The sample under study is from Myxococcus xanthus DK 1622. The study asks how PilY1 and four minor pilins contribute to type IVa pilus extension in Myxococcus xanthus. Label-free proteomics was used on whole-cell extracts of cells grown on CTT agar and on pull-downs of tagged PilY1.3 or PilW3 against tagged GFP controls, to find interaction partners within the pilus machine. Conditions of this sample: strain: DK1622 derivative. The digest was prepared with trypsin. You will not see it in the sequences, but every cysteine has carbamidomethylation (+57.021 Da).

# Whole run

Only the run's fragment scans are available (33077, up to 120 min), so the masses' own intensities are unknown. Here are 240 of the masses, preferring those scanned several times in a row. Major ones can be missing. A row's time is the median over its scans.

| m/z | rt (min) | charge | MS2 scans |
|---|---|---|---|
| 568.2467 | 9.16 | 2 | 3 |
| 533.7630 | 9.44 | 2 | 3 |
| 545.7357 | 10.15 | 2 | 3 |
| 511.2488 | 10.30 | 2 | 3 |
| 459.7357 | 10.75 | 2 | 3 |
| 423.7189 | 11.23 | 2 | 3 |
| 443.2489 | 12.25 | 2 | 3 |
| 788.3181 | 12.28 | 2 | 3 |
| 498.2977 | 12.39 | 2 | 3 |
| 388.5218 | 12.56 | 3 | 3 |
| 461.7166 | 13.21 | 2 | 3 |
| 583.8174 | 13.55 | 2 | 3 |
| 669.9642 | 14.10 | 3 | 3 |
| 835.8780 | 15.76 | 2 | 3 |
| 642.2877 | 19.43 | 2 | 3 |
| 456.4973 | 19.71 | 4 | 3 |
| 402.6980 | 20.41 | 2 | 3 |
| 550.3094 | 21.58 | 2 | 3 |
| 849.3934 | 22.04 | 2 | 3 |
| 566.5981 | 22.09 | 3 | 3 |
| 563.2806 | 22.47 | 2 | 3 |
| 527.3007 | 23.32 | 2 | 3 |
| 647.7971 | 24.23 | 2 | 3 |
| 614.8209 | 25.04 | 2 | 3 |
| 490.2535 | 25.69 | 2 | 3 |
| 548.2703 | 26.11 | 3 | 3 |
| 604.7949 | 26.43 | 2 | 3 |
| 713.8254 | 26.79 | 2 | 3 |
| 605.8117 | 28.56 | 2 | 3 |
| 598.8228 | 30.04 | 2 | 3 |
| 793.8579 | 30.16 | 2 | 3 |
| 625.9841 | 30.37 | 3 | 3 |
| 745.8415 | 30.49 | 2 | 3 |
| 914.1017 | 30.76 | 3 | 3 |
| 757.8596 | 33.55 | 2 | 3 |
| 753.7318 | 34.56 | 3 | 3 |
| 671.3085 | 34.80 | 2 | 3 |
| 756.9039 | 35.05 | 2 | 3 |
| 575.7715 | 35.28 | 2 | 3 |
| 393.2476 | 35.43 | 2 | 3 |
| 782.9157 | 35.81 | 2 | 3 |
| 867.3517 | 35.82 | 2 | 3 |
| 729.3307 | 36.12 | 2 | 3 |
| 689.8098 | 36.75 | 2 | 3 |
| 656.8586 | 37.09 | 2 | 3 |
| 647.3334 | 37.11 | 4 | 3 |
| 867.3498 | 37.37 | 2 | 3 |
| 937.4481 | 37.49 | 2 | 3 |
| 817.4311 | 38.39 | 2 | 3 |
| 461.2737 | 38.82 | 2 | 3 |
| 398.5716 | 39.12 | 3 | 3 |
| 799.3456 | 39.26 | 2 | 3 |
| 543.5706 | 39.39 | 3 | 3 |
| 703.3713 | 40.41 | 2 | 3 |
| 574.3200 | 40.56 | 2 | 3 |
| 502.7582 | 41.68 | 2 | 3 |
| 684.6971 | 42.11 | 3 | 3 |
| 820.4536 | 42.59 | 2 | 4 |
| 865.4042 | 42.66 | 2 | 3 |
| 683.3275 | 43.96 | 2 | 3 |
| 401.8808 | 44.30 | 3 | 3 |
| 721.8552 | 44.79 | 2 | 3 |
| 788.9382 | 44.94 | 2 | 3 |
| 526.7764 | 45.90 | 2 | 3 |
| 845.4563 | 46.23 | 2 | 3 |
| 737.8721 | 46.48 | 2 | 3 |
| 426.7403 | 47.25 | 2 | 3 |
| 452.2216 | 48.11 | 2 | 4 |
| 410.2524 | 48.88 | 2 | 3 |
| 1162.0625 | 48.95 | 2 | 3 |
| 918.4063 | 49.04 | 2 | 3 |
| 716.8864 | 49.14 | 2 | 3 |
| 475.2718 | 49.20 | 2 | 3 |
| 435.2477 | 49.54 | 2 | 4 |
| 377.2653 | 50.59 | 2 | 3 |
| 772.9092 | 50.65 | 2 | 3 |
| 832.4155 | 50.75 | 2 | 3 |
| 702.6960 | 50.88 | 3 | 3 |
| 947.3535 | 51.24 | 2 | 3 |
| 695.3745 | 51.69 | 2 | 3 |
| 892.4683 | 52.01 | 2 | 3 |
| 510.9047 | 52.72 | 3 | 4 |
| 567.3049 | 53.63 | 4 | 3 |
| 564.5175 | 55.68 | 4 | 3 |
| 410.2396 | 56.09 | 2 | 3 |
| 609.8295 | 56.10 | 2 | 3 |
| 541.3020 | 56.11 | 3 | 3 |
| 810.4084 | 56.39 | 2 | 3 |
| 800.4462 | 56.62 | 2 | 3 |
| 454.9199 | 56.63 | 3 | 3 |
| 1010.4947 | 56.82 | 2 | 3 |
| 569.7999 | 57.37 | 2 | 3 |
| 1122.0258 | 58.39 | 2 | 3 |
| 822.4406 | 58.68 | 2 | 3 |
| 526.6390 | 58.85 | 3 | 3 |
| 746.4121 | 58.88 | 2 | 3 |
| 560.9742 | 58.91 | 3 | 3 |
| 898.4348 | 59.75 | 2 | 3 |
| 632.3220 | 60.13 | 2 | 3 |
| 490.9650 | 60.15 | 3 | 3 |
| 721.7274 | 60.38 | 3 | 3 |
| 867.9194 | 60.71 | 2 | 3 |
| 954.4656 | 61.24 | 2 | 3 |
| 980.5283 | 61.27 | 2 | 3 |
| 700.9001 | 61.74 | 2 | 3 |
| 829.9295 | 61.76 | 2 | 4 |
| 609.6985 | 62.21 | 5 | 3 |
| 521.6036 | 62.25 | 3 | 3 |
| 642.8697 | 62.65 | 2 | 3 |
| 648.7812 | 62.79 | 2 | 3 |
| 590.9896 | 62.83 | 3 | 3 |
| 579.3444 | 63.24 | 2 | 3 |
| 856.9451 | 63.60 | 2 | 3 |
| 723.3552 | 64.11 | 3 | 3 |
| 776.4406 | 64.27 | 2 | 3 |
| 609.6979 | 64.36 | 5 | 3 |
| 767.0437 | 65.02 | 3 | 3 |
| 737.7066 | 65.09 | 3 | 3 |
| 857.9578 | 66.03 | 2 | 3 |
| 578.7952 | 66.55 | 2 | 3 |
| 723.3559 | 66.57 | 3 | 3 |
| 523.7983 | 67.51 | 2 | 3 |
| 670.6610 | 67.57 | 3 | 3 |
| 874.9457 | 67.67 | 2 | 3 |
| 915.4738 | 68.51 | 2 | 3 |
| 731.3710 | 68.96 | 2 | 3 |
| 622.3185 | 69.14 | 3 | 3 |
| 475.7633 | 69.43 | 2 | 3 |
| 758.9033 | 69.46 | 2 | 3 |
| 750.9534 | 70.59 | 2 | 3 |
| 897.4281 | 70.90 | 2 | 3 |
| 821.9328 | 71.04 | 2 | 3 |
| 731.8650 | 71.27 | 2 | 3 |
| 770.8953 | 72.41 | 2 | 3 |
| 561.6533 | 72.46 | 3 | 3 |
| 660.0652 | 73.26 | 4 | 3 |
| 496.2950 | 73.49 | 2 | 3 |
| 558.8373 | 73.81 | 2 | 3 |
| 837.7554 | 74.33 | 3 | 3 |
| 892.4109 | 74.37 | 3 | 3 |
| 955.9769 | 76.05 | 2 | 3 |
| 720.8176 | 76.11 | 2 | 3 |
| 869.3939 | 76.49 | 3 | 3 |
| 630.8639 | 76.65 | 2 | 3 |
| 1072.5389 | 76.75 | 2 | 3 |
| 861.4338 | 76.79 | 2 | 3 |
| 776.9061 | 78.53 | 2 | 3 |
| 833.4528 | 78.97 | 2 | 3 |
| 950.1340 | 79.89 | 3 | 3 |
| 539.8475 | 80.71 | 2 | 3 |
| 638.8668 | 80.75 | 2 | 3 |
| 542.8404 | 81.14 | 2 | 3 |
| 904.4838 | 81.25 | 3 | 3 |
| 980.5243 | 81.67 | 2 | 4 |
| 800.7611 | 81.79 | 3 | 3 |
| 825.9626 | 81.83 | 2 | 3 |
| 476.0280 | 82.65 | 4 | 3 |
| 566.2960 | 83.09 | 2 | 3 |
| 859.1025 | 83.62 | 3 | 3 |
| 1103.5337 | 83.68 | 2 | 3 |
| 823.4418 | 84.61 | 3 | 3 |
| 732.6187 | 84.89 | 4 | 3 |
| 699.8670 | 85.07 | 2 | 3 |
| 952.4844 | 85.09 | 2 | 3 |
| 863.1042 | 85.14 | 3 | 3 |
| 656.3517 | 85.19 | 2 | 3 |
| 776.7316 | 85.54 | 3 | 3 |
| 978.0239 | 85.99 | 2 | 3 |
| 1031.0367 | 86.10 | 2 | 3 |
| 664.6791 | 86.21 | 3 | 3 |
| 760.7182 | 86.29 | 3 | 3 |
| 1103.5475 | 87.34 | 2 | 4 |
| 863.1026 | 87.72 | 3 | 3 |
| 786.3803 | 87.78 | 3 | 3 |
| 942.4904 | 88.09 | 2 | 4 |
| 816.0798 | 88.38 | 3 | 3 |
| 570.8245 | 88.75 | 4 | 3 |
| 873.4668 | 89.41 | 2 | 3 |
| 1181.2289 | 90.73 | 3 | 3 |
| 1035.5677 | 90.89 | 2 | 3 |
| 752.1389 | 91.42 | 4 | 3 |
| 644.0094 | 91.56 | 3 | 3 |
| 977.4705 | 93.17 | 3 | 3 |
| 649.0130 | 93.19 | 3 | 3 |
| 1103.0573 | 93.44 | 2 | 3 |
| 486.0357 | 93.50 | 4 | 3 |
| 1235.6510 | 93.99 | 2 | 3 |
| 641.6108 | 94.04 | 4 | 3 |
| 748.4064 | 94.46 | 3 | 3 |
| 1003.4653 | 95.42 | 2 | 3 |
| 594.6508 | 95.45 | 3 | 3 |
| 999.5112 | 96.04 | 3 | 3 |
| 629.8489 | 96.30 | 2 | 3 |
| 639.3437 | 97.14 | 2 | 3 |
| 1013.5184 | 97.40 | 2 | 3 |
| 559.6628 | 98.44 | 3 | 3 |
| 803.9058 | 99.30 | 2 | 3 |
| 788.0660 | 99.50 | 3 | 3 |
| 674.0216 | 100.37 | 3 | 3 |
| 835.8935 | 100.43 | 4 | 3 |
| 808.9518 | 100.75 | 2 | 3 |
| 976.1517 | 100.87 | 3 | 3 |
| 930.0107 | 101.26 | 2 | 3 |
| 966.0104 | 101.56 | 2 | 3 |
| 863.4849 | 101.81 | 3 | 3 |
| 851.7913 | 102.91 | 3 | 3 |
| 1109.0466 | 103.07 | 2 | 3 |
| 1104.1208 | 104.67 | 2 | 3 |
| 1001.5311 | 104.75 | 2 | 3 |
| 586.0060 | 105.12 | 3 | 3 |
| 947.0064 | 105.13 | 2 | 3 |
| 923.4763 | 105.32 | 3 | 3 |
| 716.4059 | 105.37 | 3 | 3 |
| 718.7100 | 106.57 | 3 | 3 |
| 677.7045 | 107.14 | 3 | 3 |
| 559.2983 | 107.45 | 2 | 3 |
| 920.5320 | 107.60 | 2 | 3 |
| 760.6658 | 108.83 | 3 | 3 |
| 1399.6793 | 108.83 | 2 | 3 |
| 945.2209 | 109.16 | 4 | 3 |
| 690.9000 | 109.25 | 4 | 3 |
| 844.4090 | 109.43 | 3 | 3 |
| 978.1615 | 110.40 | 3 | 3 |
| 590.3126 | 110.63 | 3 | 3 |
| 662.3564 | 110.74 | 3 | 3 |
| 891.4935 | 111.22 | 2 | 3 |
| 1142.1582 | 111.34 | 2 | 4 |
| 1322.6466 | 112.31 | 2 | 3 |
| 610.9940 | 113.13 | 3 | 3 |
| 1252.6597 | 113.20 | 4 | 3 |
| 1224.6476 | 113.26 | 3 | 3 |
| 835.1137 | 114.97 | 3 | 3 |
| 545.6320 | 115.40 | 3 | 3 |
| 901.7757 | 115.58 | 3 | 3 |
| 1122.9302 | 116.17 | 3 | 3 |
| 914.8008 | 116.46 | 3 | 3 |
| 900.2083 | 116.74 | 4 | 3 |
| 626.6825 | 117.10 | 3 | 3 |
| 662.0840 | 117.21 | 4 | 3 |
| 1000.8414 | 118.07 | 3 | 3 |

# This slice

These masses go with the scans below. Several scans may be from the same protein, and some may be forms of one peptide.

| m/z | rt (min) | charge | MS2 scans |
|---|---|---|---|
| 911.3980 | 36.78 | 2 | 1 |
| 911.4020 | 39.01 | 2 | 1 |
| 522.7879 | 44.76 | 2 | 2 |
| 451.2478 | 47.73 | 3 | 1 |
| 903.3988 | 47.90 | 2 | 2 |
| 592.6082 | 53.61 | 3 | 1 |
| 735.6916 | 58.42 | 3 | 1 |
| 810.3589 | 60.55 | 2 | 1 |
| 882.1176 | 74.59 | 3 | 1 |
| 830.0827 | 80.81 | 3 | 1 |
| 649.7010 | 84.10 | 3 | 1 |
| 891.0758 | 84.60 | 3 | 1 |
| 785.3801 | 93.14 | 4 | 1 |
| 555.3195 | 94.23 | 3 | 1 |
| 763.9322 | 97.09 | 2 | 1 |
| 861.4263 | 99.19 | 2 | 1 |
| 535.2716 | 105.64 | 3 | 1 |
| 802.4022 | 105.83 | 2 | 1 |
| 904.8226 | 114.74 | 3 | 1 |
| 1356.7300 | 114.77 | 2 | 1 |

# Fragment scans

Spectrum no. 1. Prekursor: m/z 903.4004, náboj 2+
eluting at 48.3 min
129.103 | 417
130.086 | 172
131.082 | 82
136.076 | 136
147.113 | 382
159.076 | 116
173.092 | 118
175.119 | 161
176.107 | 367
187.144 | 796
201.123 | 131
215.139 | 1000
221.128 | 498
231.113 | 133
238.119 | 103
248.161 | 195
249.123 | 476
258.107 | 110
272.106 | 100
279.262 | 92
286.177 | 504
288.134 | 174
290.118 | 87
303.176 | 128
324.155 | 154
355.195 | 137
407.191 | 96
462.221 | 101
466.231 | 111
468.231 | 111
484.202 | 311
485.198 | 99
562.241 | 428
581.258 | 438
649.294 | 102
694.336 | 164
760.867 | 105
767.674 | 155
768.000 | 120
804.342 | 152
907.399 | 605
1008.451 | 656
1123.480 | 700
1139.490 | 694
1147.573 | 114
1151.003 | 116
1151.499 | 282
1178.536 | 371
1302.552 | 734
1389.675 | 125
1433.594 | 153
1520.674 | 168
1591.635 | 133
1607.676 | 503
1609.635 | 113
Assignment: TLASMYMTGGTTEDAEK
Conf.: 99%
Labelled peaks: b2 = 215.139, a2 = 187.144, y12 = 1302.552, y11 = 1139.490, y10 = 1008.451, y9 = 907.399, b3 = 286.177, y1-H2O = 129.103, y1 = 147.113, y1-NH3 = 130.086, y13 = 1433.594, b4-H2O = 355.195, imm Y = 136.076, internal AS = 159.076, y4 = 462.221, internal ASM-H2O = 272.106, internal ASM = 290.118, internal AS-CO = 131.082

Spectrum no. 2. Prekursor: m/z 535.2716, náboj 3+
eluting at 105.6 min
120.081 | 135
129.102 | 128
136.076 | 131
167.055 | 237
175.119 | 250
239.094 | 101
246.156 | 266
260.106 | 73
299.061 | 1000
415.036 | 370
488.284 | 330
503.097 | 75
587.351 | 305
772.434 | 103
Assignment: ESLIEEMGQVLEAR
Conf.: 90%
Labelled peaks: y4 = 488.284, y5 = 587.351, y2 = 246.156, y1 = 175.119, y7 = 772.434

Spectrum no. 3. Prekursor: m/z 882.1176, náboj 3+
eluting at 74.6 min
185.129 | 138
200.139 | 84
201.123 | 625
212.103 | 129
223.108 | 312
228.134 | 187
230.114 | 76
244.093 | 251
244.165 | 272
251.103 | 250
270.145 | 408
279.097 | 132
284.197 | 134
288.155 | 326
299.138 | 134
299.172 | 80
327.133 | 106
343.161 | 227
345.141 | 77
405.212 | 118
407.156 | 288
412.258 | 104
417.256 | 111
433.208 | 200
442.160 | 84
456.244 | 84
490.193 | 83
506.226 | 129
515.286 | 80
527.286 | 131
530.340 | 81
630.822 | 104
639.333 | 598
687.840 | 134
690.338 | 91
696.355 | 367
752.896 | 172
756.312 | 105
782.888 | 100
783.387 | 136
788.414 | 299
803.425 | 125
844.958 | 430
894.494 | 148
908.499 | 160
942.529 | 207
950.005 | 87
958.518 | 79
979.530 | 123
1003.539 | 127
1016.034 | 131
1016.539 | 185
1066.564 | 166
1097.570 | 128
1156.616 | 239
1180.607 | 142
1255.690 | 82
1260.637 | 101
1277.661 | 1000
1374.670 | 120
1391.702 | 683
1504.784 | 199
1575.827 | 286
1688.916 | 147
Assignment: SLSYYDQVIAINPNSANTYLNKR
Conf.: 99%
Labelled peaks: y11 = 1277.661, y12 = 1391.702, b2 = 201.123, y11++ = 639.333, y15++ = 844.958, b3-H2O = 270.145, y12++ = 696.355, b3 = 288.155, internal SY-CO = 223.108, y14++ = 788.414, internal YDQ = 407.156, y14 = 1575.827, internal DQ = 244.093, internal SY = 251.103, internal DQV = 343.161, b4-H2O = 433.208, y13 = 1504.784, internal QV = 228.134, y18++ 13C = 1016.539, y13++ = 752.896, y9 = 1066.564, y7 = 908.499, y16++ = 894.494, y15 = 1688.916, y10 = 1180.607, internal IA = 185.129, y12-NH3++ = 687.840, internal PNS = 299.138, internal VIA = 284.197, internal YD = 279.097, y18++ = 1016.034, internal YDQV = 506.226, internal NP = 212.103, y19++ = 1097.570, y8 = 979.530, y12-NH3 = 1374.670, y3 = 417.256, internal YY = 327.133, internal QVIA = 412.258, y11-NH3++ = 630.822, y11-NH3 = 1260.637, y17-NH3++ = 950.005, internal YYD = 442.160, internal QV-CO = 200.139, internal DQVI = 456.244, y4 = 530.340, internal AIN = 299.172, y17++ = 958.518

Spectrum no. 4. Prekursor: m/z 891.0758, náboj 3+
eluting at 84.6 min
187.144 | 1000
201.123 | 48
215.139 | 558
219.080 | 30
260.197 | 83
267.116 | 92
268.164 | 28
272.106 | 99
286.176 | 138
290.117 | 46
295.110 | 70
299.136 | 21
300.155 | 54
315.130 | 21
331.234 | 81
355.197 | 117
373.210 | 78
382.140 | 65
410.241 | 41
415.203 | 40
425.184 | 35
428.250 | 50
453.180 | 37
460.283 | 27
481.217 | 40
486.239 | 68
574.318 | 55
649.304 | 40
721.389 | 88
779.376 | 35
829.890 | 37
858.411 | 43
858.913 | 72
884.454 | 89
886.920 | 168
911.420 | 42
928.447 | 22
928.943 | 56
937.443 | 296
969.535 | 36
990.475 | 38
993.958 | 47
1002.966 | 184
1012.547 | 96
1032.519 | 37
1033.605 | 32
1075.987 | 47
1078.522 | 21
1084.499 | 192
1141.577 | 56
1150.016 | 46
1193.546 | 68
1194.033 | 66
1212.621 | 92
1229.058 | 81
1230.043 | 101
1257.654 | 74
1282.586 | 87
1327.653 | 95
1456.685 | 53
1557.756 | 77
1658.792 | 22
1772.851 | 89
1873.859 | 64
Compared with scan 1, this peptide measures about 865.42 Da heavier. Recurring here: that scan's b2 and b3. Moved by the same mass: scan 1's y1 to 1012.547 (y8 here), y4 to 1327.653 (y11 here), y9 to 1772.851 (y16 here).
Assignment: TLASMYMTGGTTEDAEKYFNEALK
Conf.: 90%
Labelled peaks: a2 = 187.144, b2 = 215.139, y17++ = 937.443, y19++ = 1084.499, y18++ = 1002.966, y16++ = 886.920, b3 = 286.176, b4-H2O = 355.197, internal ASM-H2O = 272.106, y8 = 1012.547, y11 = 1327.653, internal MY-CO = 267.116, y10 = 1212.621, y7 = 884.454, y16 = 1772.851, y6 = 721.389, y2 = 260.197, y22++ = 1229.058, y3 = 331.234, b4 = 373.210, y13 = 1557.756, y15++ 13C = 858.913, internal MY = 295.110, b5-H2O = 486.239, y21++ = 1193.546, internal SMY = 382.140, y9 = 1141.577, y17-NH3++ = 928.943, y5 = 574.318, y12 = 1456.685, y18-H2O++ = 993.958, y19-NH3++ = 1075.987, internal ASM = 290.117, y20++ = 1150.016, y15++ = 858.411, b6-H2O = 649.304, internal ASMY = 453.180, y14++ = 829.890, internal YFN = 425.184, y13++ = 779.376, internal SM = 219.080, b3-H2O = 268.164, y4 = 460.283, y14 = 1658.792, y17-H2O++ = 928.447, internal NEA = 315.130

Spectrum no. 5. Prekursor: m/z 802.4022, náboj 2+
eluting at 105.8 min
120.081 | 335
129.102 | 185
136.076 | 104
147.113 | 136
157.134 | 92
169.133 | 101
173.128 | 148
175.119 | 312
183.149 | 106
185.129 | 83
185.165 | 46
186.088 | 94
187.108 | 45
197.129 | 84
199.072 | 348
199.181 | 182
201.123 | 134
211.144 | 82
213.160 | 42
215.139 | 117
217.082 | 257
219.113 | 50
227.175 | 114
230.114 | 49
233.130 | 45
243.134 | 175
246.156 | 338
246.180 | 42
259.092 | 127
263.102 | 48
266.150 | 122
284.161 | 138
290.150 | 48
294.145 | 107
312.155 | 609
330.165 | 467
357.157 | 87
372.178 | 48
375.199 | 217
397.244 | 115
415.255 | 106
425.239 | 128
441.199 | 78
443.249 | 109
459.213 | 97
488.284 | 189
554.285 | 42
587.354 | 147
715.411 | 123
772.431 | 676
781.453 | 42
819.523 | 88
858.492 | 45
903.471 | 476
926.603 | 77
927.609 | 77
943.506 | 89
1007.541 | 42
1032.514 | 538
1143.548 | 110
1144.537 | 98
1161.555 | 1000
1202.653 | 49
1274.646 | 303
Same neutral mass as scan 2, at another charge and at about the same time. The peaks in common include scan 2's y1, y2, y4, y5 and y7.
Assignment: ESLIEEMGQVLEAR
Conf.: 99%
Labelled peaks: y10 = 1161.555, y7 = 772.431, b3-H2O = 312.155, y9 = 1032.514, y8 = 903.471, b3 = 330.165, b2-H2O = 199.072, y2 = 246.156, y1 = 175.119, y11 = 1274.646, b2 = 217.082, y3 = 375.199, y4 = 488.284, internal LI-CO = 199.181, internal IE = 243.134, internal SL-CO = 173.128, y5 = 587.354, internal SL = 201.123, b4-H2O = 425.239, internal EE = 259.092, y6 = 715.411, internal IE-CO = 215.139, internal LI = 227.175, y10-H2O = 1143.548, b4 = 443.249, a4 = 415.255, y10-NH3 = 1144.537, internal GQ = 186.088, internal IEE = 372.178, internal VL-CO = 185.165, b5-H2O = 554.285, internal VL = 213.160

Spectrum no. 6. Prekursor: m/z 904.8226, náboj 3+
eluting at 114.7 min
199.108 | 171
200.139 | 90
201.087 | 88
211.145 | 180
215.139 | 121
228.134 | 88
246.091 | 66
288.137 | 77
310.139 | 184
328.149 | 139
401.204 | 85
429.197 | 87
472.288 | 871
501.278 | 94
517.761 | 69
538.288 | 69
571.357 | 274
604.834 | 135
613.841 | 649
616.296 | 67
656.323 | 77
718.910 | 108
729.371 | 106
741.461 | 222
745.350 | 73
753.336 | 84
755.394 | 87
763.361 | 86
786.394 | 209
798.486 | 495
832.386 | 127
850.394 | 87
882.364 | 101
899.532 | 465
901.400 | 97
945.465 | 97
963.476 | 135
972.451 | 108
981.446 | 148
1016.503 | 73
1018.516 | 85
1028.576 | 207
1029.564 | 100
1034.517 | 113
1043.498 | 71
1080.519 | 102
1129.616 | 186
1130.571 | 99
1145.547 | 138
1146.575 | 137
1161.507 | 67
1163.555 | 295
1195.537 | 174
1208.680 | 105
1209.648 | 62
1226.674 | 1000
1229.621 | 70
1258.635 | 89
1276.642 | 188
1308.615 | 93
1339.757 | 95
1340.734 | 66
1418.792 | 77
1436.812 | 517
Assignment: LTGASDAFSLAELPLPTETGGLVPLSR
Conf.: 99%
Labelled peaks: y12 = 1226.674, y4 = 472.288, y12++ = 613.841, y14 = 1436.812, y8 = 798.486, y9 = 899.532, b12 = 1163.555, y5 = 571.357, y7 = 741.461, y10 = 1028.576, b13 = 1276.642, y11 = 1129.616, internal PTE-H2O = 310.139, internal LP = 211.145, internal PT = 199.108, internal PTE = 328.149, b12-H2O = 1145.547, y12-H2O++ = 604.834, b10 = 963.476, b9-H2O = 832.386, b2 = 215.139, b11 = 1034.517, y14++ = 718.910, b10-H2O = 945.465, y13 = 1339.757, b13-H2O = 1258.635, internal AE = 201.087, y4-NH3++ = 228.134, internal PTET = 429.197, b9 = 850.394, b8 = 763.361, internal SLAE = 401.204, y14-H2O = 1418.792, b8-H2O = 745.350, b11-H2O = 1016.503, internal PLPTE = 538.288, b7 = 616.296, y12-NH3 = 1209.648

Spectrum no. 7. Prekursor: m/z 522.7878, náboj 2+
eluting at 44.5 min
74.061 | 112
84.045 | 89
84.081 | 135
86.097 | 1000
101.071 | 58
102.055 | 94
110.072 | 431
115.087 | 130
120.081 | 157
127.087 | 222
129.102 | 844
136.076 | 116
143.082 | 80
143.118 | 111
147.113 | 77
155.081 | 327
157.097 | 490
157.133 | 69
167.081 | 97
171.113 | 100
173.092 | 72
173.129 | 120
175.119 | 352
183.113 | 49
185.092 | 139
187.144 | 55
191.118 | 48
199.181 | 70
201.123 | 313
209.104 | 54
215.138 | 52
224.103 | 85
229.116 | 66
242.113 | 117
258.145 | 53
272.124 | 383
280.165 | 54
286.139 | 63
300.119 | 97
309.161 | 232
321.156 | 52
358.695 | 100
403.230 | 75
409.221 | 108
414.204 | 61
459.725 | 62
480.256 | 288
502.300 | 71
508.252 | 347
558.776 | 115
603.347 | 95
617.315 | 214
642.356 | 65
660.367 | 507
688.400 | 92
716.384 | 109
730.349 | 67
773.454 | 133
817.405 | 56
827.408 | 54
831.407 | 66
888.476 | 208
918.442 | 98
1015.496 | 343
Assignment: GVDLGTVVER
Conf.: 99%
Labelled peaks: imm L/I = 86.097, a2 = 129.102, y6 = 660.367, b2 = 157.097, b3 = 272.124, y1 = 175.119, y8 = 888.476, y7 = 773.454, imm T = 74.061, y5 = 603.347, imm E = 102.055, imm E-H2O = 84.045, y3 = 403.230, y4 = 502.300, internal DLG = 286.139, internal GTV = 258.145

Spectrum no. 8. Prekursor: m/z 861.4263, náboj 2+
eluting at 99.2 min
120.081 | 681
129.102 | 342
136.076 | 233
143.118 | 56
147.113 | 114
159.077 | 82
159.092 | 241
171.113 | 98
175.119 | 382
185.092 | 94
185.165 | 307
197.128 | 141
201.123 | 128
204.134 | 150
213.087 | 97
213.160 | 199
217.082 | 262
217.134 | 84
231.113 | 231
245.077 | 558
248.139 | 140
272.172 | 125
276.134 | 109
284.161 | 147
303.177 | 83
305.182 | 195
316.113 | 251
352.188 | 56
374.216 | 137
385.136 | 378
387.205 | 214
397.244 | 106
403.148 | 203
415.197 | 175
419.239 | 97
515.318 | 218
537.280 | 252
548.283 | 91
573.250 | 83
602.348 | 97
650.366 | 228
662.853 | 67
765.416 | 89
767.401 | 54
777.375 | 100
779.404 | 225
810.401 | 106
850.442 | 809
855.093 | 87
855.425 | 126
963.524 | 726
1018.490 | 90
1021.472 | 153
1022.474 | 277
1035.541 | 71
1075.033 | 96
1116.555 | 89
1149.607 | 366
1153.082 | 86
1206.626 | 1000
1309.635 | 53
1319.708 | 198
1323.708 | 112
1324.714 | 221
Assignment: DEASLGWIAEIYAQR
Conf.: 99%
Labelled peaks: y10 = 1206.626, y7 = 850.442, y8 = 963.524, b2 = 245.077, y1 = 175.119, b4-H2O = 385.136, y9 = 1149.607, a2 = 217.082, y4 = 537.280, b3 = 316.113, imm W = 159.092, imm Y = 136.076, y5 = 650.366, y6 = 779.404, b4 = 403.148, y11 = 1319.708, y3 = 374.216, internal SL = 201.123, internal LG = 171.113, b6 = 573.250, y2 = 303.177, internal AS = 159.077, internal LG-CO = 143.118

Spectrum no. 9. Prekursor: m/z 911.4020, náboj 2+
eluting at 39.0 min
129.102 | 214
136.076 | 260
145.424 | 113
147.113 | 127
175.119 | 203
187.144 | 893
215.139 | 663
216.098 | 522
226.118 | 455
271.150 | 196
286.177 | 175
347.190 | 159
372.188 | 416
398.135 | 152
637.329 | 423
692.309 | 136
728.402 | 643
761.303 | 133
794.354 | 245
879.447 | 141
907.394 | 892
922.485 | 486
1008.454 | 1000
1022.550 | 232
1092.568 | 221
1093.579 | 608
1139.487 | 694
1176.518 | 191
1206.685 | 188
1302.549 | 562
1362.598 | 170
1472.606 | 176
Against scan 1, this peptide measures about 16.00 Da heavier. The peaks in common include that scan's b2, b3, y1, y9, y10, y11 and y12.
Assignment: TLASM(+15.99)YMTGGTTEDAEK
Conf.: 99%
Labelled peaks: y10 = 1008.454, a2 = 187.144, y9 = 907.394, y11 = 1139.487, b2 = 215.139, y12 = 1302.549, internal TGG = 216.098, imm Y = 136.076, y1-H2O = 129.102, b3 = 286.177, y3 = 347.190, internal SM(+15.99)Y = 398.135, y6 = 692.309, y1 = 147.113

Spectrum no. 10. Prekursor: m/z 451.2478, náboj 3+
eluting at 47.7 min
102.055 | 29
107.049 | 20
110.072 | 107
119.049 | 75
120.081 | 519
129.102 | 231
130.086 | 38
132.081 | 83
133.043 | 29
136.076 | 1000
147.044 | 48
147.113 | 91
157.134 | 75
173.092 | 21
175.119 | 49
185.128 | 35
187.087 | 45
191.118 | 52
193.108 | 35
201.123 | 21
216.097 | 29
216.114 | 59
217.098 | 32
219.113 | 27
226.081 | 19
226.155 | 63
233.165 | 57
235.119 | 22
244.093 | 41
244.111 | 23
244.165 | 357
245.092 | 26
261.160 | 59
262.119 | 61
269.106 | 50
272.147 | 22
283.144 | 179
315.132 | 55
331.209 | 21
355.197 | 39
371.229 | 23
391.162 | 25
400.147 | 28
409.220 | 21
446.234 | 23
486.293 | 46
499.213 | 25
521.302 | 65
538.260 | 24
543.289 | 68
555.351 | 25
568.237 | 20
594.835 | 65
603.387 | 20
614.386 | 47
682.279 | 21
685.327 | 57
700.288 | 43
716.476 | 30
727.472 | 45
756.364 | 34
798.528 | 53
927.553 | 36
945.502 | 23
Assignment: YFNEALKLEPK
Conf.: 99%
Labelled peaks: imm Y = 136.076, imm F = 120.081, y2 = 244.165, y1-H2O = 129.102, a2 = 283.144, y1 = 147.113, internal AL-CO = 157.134, y9++ = 521.302, y10++ = 594.835, y2-H2O = 226.155, internal FN = 262.119, internal NEA = 315.132, y5 = 614.386, y4 = 486.293, y6 = 727.472, internal NE = 244.093, y3-H2O = 355.197, y1-NH3 = 130.086, y8 = 927.553, internal AL = 185.128, imm E = 102.055, internal NE-CO = 216.097, internal FNE = 391.162, internal KLE = 371.229, internal NE-H2O = 226.081
Apparently also in the isolation window: FAFEYAR/2 at m/z 452.22, with y1 = 175.119, b2 = 219.113, y3 = 409.220, y4 = 538.260, y5 = 685.327, y6 = 756.364

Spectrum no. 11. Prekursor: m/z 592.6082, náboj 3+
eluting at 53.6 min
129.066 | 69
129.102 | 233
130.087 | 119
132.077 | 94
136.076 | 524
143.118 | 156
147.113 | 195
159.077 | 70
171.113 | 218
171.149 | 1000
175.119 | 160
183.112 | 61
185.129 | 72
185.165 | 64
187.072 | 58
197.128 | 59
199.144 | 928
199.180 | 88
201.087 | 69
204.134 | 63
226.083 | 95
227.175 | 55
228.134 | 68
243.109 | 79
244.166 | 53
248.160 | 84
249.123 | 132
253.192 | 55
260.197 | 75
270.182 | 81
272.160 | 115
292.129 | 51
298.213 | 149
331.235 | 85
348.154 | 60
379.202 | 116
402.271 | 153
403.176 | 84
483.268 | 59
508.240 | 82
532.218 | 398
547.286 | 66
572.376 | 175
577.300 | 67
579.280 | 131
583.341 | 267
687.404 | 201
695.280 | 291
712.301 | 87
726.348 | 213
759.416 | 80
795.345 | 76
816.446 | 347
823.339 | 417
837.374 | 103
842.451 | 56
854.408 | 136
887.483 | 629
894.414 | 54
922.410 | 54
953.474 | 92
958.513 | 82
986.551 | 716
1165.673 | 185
Assignment: RMDEYQVQFAEMTK
Conf.: 99%
Labelled peaks: imm Y = 136.076, b6 = 823.339, b4 = 532.218, b5 = 695.280, y1-H2O = 129.102, y6 = 726.348, y1 = 147.113, y7 = 854.408, y5 = 579.280, y1-NH3 = 130.087, y3 = 379.202, y7-NH3 = 837.374, y8 = 953.474, b3 = 403.176, y2 = 248.160, y4 = 508.240, a6 = 795.345, internal FAE = 348.154, a7 = 894.414, b7 = 922.410

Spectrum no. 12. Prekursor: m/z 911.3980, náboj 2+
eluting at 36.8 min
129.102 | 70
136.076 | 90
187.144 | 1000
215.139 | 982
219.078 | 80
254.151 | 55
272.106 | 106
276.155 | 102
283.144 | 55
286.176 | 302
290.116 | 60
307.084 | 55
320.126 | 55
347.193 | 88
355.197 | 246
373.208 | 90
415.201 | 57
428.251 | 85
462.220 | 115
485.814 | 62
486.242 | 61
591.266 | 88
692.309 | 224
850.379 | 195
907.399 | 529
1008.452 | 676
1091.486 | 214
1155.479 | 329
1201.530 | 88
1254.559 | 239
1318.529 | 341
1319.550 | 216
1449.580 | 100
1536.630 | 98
Same precursor as scan 9, but 2 min earlier. A modification may sit on another residue here, which would move the fragments between the two sites. Shared peaks include scan 9's b2, b3, y3, y6, y9 and y10.
Assignment: TLASMYM(+15.99)TGGTTEDAEK
Conf.: 99%
Labelled peaks: a2 = 187.144, b2 = 215.139, y10 = 1008.452, y9 = 907.399, y11 = 1155.479, b3 = 286.176, b4-H2O = 355.197, y6 = 692.309, y11-CH4SO = 1091.486, y8 = 850.379, y4 = 462.220, internal ASM-H2O = 272.106, y2 = 276.155, y13 = 1449.580, y14 = 1536.630, b4 = 373.208, imm Y = 136.076, y3 = 347.193, y5 = 591.266, internal SM = 219.078, y1-H2O = 129.102, b5-H2O = 486.242, internal ASM = 290.116

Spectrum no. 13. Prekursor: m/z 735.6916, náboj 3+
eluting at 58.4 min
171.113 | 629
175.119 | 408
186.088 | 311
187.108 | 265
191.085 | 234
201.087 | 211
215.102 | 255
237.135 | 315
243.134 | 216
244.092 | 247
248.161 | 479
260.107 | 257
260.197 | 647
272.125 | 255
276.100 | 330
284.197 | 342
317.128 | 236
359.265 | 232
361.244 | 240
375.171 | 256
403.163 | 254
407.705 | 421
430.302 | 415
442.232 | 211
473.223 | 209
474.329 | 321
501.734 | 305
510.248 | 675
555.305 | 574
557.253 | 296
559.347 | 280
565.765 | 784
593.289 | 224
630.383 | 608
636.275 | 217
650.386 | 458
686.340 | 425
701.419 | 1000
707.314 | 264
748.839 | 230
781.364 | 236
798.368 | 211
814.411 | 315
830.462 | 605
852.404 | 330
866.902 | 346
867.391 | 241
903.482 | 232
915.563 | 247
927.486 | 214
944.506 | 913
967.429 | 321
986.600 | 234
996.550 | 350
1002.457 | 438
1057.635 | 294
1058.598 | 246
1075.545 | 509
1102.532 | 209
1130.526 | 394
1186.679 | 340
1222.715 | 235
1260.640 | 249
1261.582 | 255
Assignment: KAFAHMQMGQMNEAAEAVLK
Conf.: 99%
Labelled peaks: y7 = 701.419, y9 = 944.506, b10++ = 565.765, y2 = 260.197, internal AV = 171.113, y6 = 630.383, y8 = 830.462, b5 = 555.305, y10 = 1075.545, b9 = 1002.457, b6 = 686.340, b7++ = 407.705, y4 = 430.302, b10 = 1130.526, internal AVL = 284.197, b7 = 814.411, internal GQ = 186.088, b9++ = 501.734, b10-NH3++ = 557.253, y5 = 559.347, internal MQ = 260.107, internal EAA = 272.125, y12 = 1260.640, internal NE = 244.092, internal QMG = 317.128, y3 = 359.265, y9-NH3 = 927.486, internal EA = 201.087, a10 = 1102.532, b8++ = 473.223

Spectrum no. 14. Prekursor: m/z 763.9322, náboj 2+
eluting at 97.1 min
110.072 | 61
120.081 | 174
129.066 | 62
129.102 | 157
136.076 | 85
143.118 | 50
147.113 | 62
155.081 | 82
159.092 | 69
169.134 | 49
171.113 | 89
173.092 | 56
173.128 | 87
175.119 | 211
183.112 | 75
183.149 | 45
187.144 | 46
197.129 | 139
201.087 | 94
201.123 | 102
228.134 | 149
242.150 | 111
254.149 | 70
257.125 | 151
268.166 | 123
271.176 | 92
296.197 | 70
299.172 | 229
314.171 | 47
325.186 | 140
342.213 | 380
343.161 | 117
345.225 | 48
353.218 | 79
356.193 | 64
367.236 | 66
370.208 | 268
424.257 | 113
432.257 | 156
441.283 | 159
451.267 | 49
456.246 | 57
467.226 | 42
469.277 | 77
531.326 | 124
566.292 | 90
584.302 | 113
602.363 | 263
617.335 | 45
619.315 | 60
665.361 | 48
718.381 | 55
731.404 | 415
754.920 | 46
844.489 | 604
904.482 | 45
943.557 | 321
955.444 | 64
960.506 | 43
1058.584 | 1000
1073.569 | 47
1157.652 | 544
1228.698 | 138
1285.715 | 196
Assignment: AGLGAVDVLEAVSAVR
Conf.: 99%
Labelled peaks: y10 = 1058.584, y8 = 844.489, y11 = 1157.652, y7 = 731.404, a5 = 342.213, y9 = 943.557, b5 = 370.208, y6 = 602.363, b4 = 299.172, y1 = 175.119, y13 = 1285.715, a6 = 441.283, y4 = 432.257, internal GLG = 228.134, y12 = 1228.698, y5 = 531.326, internal GAVD = 343.161, b7 = 584.302, b3 = 242.150, internal EA = 201.087, a4 = 271.176, b7-H2O = 566.292, internal GL = 171.113, b6 = 469.277, b2 = 129.066, internal EA-CO = 173.092, internal GL-CO = 143.118, b6-H2O = 451.267, y3 = 345.225, b8-H2O = 665.361, internal VDV = 314.171, p-H2O++ = 754.920

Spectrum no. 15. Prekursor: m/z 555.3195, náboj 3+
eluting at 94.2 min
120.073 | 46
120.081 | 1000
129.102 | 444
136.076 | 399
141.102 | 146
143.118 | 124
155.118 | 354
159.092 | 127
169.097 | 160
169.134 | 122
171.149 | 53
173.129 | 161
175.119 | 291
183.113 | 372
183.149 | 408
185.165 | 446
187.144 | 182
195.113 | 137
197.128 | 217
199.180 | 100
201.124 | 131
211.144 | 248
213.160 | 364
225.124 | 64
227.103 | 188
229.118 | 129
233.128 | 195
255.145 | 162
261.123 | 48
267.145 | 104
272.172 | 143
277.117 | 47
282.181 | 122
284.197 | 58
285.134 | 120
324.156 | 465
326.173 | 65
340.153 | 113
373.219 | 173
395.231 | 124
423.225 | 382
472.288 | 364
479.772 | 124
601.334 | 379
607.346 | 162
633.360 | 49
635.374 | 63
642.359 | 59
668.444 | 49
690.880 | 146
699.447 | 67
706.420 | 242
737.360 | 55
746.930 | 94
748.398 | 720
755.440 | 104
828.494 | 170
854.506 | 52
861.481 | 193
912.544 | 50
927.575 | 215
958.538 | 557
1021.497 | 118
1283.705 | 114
Assignment: VLAPPEVPLFEVTPR
Conf.: 99%
Labelled peaks: imm F = 120.081, y6 = 748.398, y8 = 958.538, internal PPE = 324.156, a2 = 185.165, internal PL-CO = 183.149, internal PPEV = 423.225, y5 = 601.334, internal VT-H2O = 183.113, b2 = 213.160, y4 = 472.288, y1 = 175.119, internal PL = 211.144, b7 = 706.420, internal VP = 197.128, y7 = 861.481, internal PE = 227.103, y3 = 373.219, b6 = 607.346, y2-NH3 = 255.145, internal VT-CO = 173.129, internal AP = 169.097, internal AP-CO = 141.102, y12++ = 690.880, y2 = 272.172, internal PP = 195.113, internal VT = 201.124, internal EV = 229.118, y8++ = 479.772, internal VP-CO = 169.134, internal LAP = 282.181, y11 = 1283.705, internal PEV = 326.173, y11++ = 642.359, b3 = 284.197, internal PPEVPL = 633.360, internal FE = 277.117

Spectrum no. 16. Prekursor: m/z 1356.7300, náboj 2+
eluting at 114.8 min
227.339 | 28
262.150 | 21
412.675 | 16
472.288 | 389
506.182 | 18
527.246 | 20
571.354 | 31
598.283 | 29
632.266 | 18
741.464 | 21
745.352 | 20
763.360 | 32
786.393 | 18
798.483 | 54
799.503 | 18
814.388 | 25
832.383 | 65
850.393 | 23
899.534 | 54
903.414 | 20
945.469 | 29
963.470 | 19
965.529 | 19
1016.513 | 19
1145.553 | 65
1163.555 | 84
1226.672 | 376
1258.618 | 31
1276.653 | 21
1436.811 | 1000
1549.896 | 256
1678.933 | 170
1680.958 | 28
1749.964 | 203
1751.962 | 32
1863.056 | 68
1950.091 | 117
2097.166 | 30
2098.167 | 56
The same neutral mass as scan 6, at another charge and at about the same time. Shared peaks include that scan's b13, y4, y5, y7, y8, y9, y12 and y14.
Assignment: LTGASDAFSLAELPLPTETGGLVPLSR
Conf.: 99%
Labelled peaks: y14 = 1436.811, y4 = 472.288, y12 = 1226.672, y15 = 1549.896, y17 = 1749.964, y16 = 1678.933, y19 = 1950.091, b12 = 1163.555, y18 = 1863.056, b12-H2O = 1145.553, b9-H2O = 832.383, y20 13C = 2098.167, y9 = 899.534, y8 = 798.483, b8 = 763.360, b13-H2O = 1258.618, y5 = 571.354, y20 = 2097.166, b10-H2O = 945.469, b7-H2O = 598.283, b9 = 850.393, y2 = 262.150, b13 = 1276.653, y7 = 741.464, b8-H2O = 745.352, b6-H2O = 527.246, b11-H2O = 1016.513, b10 = 963.470

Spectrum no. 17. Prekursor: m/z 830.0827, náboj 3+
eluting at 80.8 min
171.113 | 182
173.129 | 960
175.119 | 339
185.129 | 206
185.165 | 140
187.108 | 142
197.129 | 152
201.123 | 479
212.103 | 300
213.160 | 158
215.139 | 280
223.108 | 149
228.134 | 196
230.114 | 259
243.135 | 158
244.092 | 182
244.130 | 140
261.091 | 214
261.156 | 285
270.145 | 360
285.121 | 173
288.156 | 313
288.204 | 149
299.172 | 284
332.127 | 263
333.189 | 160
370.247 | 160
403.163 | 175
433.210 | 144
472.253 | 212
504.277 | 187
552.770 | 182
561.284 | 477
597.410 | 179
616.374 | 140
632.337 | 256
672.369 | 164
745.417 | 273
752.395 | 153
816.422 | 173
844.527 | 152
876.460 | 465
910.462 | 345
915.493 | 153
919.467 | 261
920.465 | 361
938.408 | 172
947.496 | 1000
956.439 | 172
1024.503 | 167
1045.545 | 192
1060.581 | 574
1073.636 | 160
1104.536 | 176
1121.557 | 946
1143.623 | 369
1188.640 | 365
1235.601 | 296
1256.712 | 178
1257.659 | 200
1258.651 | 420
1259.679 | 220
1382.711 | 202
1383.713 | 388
Against scan 3, this peptide measures about 156.10 Da lighter. Recurring here: scan 3's b2 and b3. Moved by the same mass: that scan's y3 to 261.156 (y2 here), y7 to 752.395 (y6 here), y9 to 910.462 (y8 here), y10 to 1024.503 (y9 here), y11 to 1121.557 (y10 here).
Assignment: SLSYYDQVIAINPNSANTYLNK
Conf.: 90%
Labelled peaks: a2 = 173.129, y10 = 1121.557, b2 = 201.123, y10++ = 561.284, b3-H2O = 270.145, y8 = 910.462, b3 = 288.156, y11 = 1235.601, y2 = 261.156, y10-NH3++ = 552.770, y10-NH3 = 1104.536, b8 = 956.439, y9 = 1024.503, y6 = 752.395, b4-H2O = 433.210, y2-NH3 = 244.130
Apparently also in the isolation window: AGLGVSAGYLSKPNEWALTVPEAR/3 at m/z 829.44, with y1 = 175.119, b4 = 299.172, y4 = 472.253, y6 = 672.369, y12 = 1382.711

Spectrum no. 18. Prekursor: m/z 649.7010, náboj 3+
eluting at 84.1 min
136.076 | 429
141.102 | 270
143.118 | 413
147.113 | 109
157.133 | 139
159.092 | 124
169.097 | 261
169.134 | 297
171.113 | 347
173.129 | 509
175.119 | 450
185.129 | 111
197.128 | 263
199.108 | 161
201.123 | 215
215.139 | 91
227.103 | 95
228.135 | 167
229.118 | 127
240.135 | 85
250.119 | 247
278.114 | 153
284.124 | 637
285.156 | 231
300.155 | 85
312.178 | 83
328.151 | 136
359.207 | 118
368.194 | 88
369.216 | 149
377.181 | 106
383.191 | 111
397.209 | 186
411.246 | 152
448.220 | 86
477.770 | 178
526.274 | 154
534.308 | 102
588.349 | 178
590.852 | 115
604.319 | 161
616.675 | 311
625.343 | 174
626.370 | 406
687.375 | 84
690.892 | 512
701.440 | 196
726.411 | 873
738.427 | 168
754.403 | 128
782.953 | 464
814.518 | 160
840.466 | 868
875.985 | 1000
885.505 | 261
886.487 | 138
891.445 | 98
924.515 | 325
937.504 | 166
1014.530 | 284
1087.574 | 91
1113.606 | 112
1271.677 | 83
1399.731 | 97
Assignment: VPADLAEALIPRPGAMAVR
Conf.: 99%
Labelled peaks: y17++ = 875.985, y14++ = 726.411, y16++ = 840.466, internal PAD = 284.124, y13++ = 690.892, y15++ = 782.953, y1 = 175.119, internal AV-CO = 143.118, y12++ = 626.370, internal AV = 171.113, y18++ = 924.515, y18+++ = 616.675, a2 = 169.134, internal PA-CO = 141.102, b2 = 197.128, internal PA = 169.097, internal DL-CO = 201.123, internal PADL = 397.209, y9++ = 477.770, y9-NH3 = 937.504, y6 = 604.319, internal LA-CO = 157.133, internal DL = 229.118, y11++ = 590.852, b4 = 383.191, internal LA = 185.129, y10++ = 534.308, internal ADL = 300.155

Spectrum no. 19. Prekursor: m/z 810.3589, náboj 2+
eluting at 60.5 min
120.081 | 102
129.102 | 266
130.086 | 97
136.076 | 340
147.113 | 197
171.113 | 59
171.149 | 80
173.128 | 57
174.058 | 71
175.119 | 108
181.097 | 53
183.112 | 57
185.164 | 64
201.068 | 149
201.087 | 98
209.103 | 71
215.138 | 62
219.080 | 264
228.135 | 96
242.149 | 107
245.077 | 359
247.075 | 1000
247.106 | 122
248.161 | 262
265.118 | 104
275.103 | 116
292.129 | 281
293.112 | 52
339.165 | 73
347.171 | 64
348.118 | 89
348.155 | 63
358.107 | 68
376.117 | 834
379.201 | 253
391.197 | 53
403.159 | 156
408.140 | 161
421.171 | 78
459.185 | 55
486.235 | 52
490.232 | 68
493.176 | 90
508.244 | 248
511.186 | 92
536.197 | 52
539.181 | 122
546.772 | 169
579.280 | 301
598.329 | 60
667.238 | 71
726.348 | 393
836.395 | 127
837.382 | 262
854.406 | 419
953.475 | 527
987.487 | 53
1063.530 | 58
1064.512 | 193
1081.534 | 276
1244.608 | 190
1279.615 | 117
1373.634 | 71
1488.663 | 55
Against scan 11, this peptide measures about 156.10 Da lighter. The peaks in common include that scan's y1, y2, y3, y4, y5, y6, y7 and y8. Moved by the same mass: that scan's b3 to 247.075 (b2 here), b4 to 376.117 (b3 here), b5 to 539.181 (b4 here), b6 to 667.238 (b5 here).
Assignment: MDEYQVQFAEMTK
Conf.: 99%
Labelled peaks: b2 = 247.075, b3 = 376.117, y8 = 953.475, y7 = 854.406, y6 = 726.348, internal DE = 245.077, imm Y = 136.076, y5 = 579.280, internal YQ = 292.129, y9 = 1081.534, y1-H2O = 129.102, a2 = 219.080, y7-NH3 = 837.382, y2 = 248.161, y3 = 379.201, y4 = 508.244, y1 = 147.113, y9-NH3 = 1064.512, internal DEY = 408.140, internal EYQ-H2O = 403.159, y7-H2O = 836.395, b4 = 539.181, internal EY-H2O = 275.103, internal EY-CO = 265.118, imm F = 120.081, internal AE = 201.087, y1-NH3 = 130.086, internal QV = 228.135, a4 = 511.186, a3 = 348.118, internal EYQ = 421.171, y11 = 1373.634, b5 = 667.238, b3-H2O = 358.107, y4-H2O = 490.232, internal QFA = 347.171, internal FAE = 348.155, y9-H2O = 1063.530, y12 = 1488.663, internal YQV = 391.197, internal DEYQ = 536.197, internal EY = 293.112

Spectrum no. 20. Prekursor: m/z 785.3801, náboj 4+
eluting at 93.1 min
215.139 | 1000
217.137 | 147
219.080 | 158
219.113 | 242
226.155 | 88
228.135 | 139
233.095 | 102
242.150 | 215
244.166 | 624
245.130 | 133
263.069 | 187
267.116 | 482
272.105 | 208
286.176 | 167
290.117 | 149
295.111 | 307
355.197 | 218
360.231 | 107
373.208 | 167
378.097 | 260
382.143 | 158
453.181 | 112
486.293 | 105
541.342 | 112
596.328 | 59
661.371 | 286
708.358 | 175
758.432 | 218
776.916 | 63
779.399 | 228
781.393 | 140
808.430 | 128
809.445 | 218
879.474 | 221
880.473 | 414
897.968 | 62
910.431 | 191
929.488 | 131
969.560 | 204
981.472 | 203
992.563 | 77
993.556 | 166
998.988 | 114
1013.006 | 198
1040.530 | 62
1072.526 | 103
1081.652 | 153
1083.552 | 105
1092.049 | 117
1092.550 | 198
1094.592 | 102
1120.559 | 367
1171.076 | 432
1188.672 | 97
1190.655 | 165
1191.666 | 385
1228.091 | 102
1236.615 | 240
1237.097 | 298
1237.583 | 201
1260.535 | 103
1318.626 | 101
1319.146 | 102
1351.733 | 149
Compared with scan 4, this peptide measures about 467.29 Da heavier. The peaks in common include that scan's b2, b3 and b4. Shifted by that mass, divided by the ion's charge: that scan's y6 to 1188.672 (y10 here), y7 to 1351.733 (y11 here), y13++ to 1013.006 (y17++ here), y15++ to 1092.049 (y19++ here), y16++ to 1120.559 (y20++ here).
Assignment: TLASMYMTGGTTEDAEKYFNEALKLEPK
Conf.: 90%
Labelled peaks: b2 = 215.139, y2 = 244.166, y21++ = 1171.076, y20++ = 1120.559, b4-H2O = 355.197, internal ASM-H2O = 272.105, y19++ 13C = 1092.550, y17++ = 1013.006, b3 = 286.176, b4 = 373.208, internal SMY = 382.143, y11 = 1351.733, internal ASM = 290.117, y19++ = 1092.049, internal ASMY = 453.181, y4 = 486.293, y22-NH3++ = 1228.091, y10 = 1188.672, y2-H2O = 226.155, y15++ = 897.968

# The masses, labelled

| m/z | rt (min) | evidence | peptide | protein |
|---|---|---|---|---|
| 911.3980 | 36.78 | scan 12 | TLASMYM(+15.99)TGGTTEDAEK | Tetratricopeptide repeat protein (Q1D4P0) |
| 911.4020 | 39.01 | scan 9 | TLASM(+15.99)YMTGGTTEDAEK | Tetratricopeptide repeat protein (Q1D4P0) |
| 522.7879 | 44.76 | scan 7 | GVDLGTVVER | Heavy metal efflux pump, CzcA family (Q1D6S7) |
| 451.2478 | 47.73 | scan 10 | YFNEALKLEPK | Tetratricopeptide repeat protein (Q1D4P0) |
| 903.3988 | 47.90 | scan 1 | TLASMYMTGGTTEDAEK | Tetratricopeptide repeat protein (Q1D4P0) |
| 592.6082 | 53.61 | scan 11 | RMDEYQVQFAEMTK | Tetratricopeptide repeat protein (Q1D4P0) |
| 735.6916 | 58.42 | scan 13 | KAFAHMQMGQMNEAAEAVLK | Tetratricopeptide repeat protein (Q1D4P0) |
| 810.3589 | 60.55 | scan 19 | MDEYQVQFAEMTK | Tetratricopeptide repeat protein (Q1D4P0) |
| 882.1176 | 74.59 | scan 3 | SLSYYDQVIAINPNSANTYLNKR | Tetratricopeptide repeat protein (Q1D4P0) |
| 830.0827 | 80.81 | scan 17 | SLSYYDQVIAINPNSANTYLNK | Tetratricopeptide repeat protein (Q1D4P0) |
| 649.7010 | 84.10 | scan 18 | VPADLAEALIPRPGAMAVR | Heavy metal efflux pump, CzcA family (Q1D6S7) |
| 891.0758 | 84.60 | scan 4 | TLASMYMTGGTTEDAEKYFNEALK | Tetratricopeptide repeat protein (Q1D4P0) |
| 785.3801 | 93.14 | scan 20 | TLASMYMTGGTTEDAEKYFNEALKLEPK | Tetratricopeptide repeat protein (Q1D4P0) |
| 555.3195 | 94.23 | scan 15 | VLAPPEVPLFEVTPR | Heavy metal efflux pump, CzcA family (Q1D6S7) |
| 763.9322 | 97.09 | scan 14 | AGLGAVDVLEAVSAVR | Heavy metal efflux pump, CzcA family (Q1D6S7) |
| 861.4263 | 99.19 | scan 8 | DEASLGWIAEIYAQR | Tetratricopeptide repeat protein (Q1D4P0) |
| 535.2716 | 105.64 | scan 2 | ESLIEEMGQVLEAR | Heavy metal efflux pump, CzcA family (Q1D6S7) |
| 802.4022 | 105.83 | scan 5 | ESLIEEMGQVLEAR | Heavy metal efflux pump, CzcA family (Q1D6S7) |
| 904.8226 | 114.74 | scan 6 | LTGASDAFSLAELPLPTETGGLVPLSR | Heavy metal efflux pump, CzcA family (Q1D6S7) |
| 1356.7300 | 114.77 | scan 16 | LTGASDAFSLAELPLPTETGGLVPLSR | Heavy metal efflux pump, CzcA family (Q1D6S7) |

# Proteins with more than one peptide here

- Scans 1, 3, 4, 8, 9, 10, 11, 12, 13, 17, 19 and 20: 10 peptides of Tetratricopeptide repeat protein (MXAN_4208, Q1D4P0). These scans cover residues 70-89, 106-148, 166-188 and 232-245 of its 261 residues.
- Scans 2, 5, 6, 7, 14, 15, 16 and 18: 6 peptides of Heavy metal efflux pump, CzcA family (MXAN_3449, Q1D6S7). These scans cover residues 238-256, 635-648, 709-723, 730-745, 766-792 and 822-831 of its 1029 residues.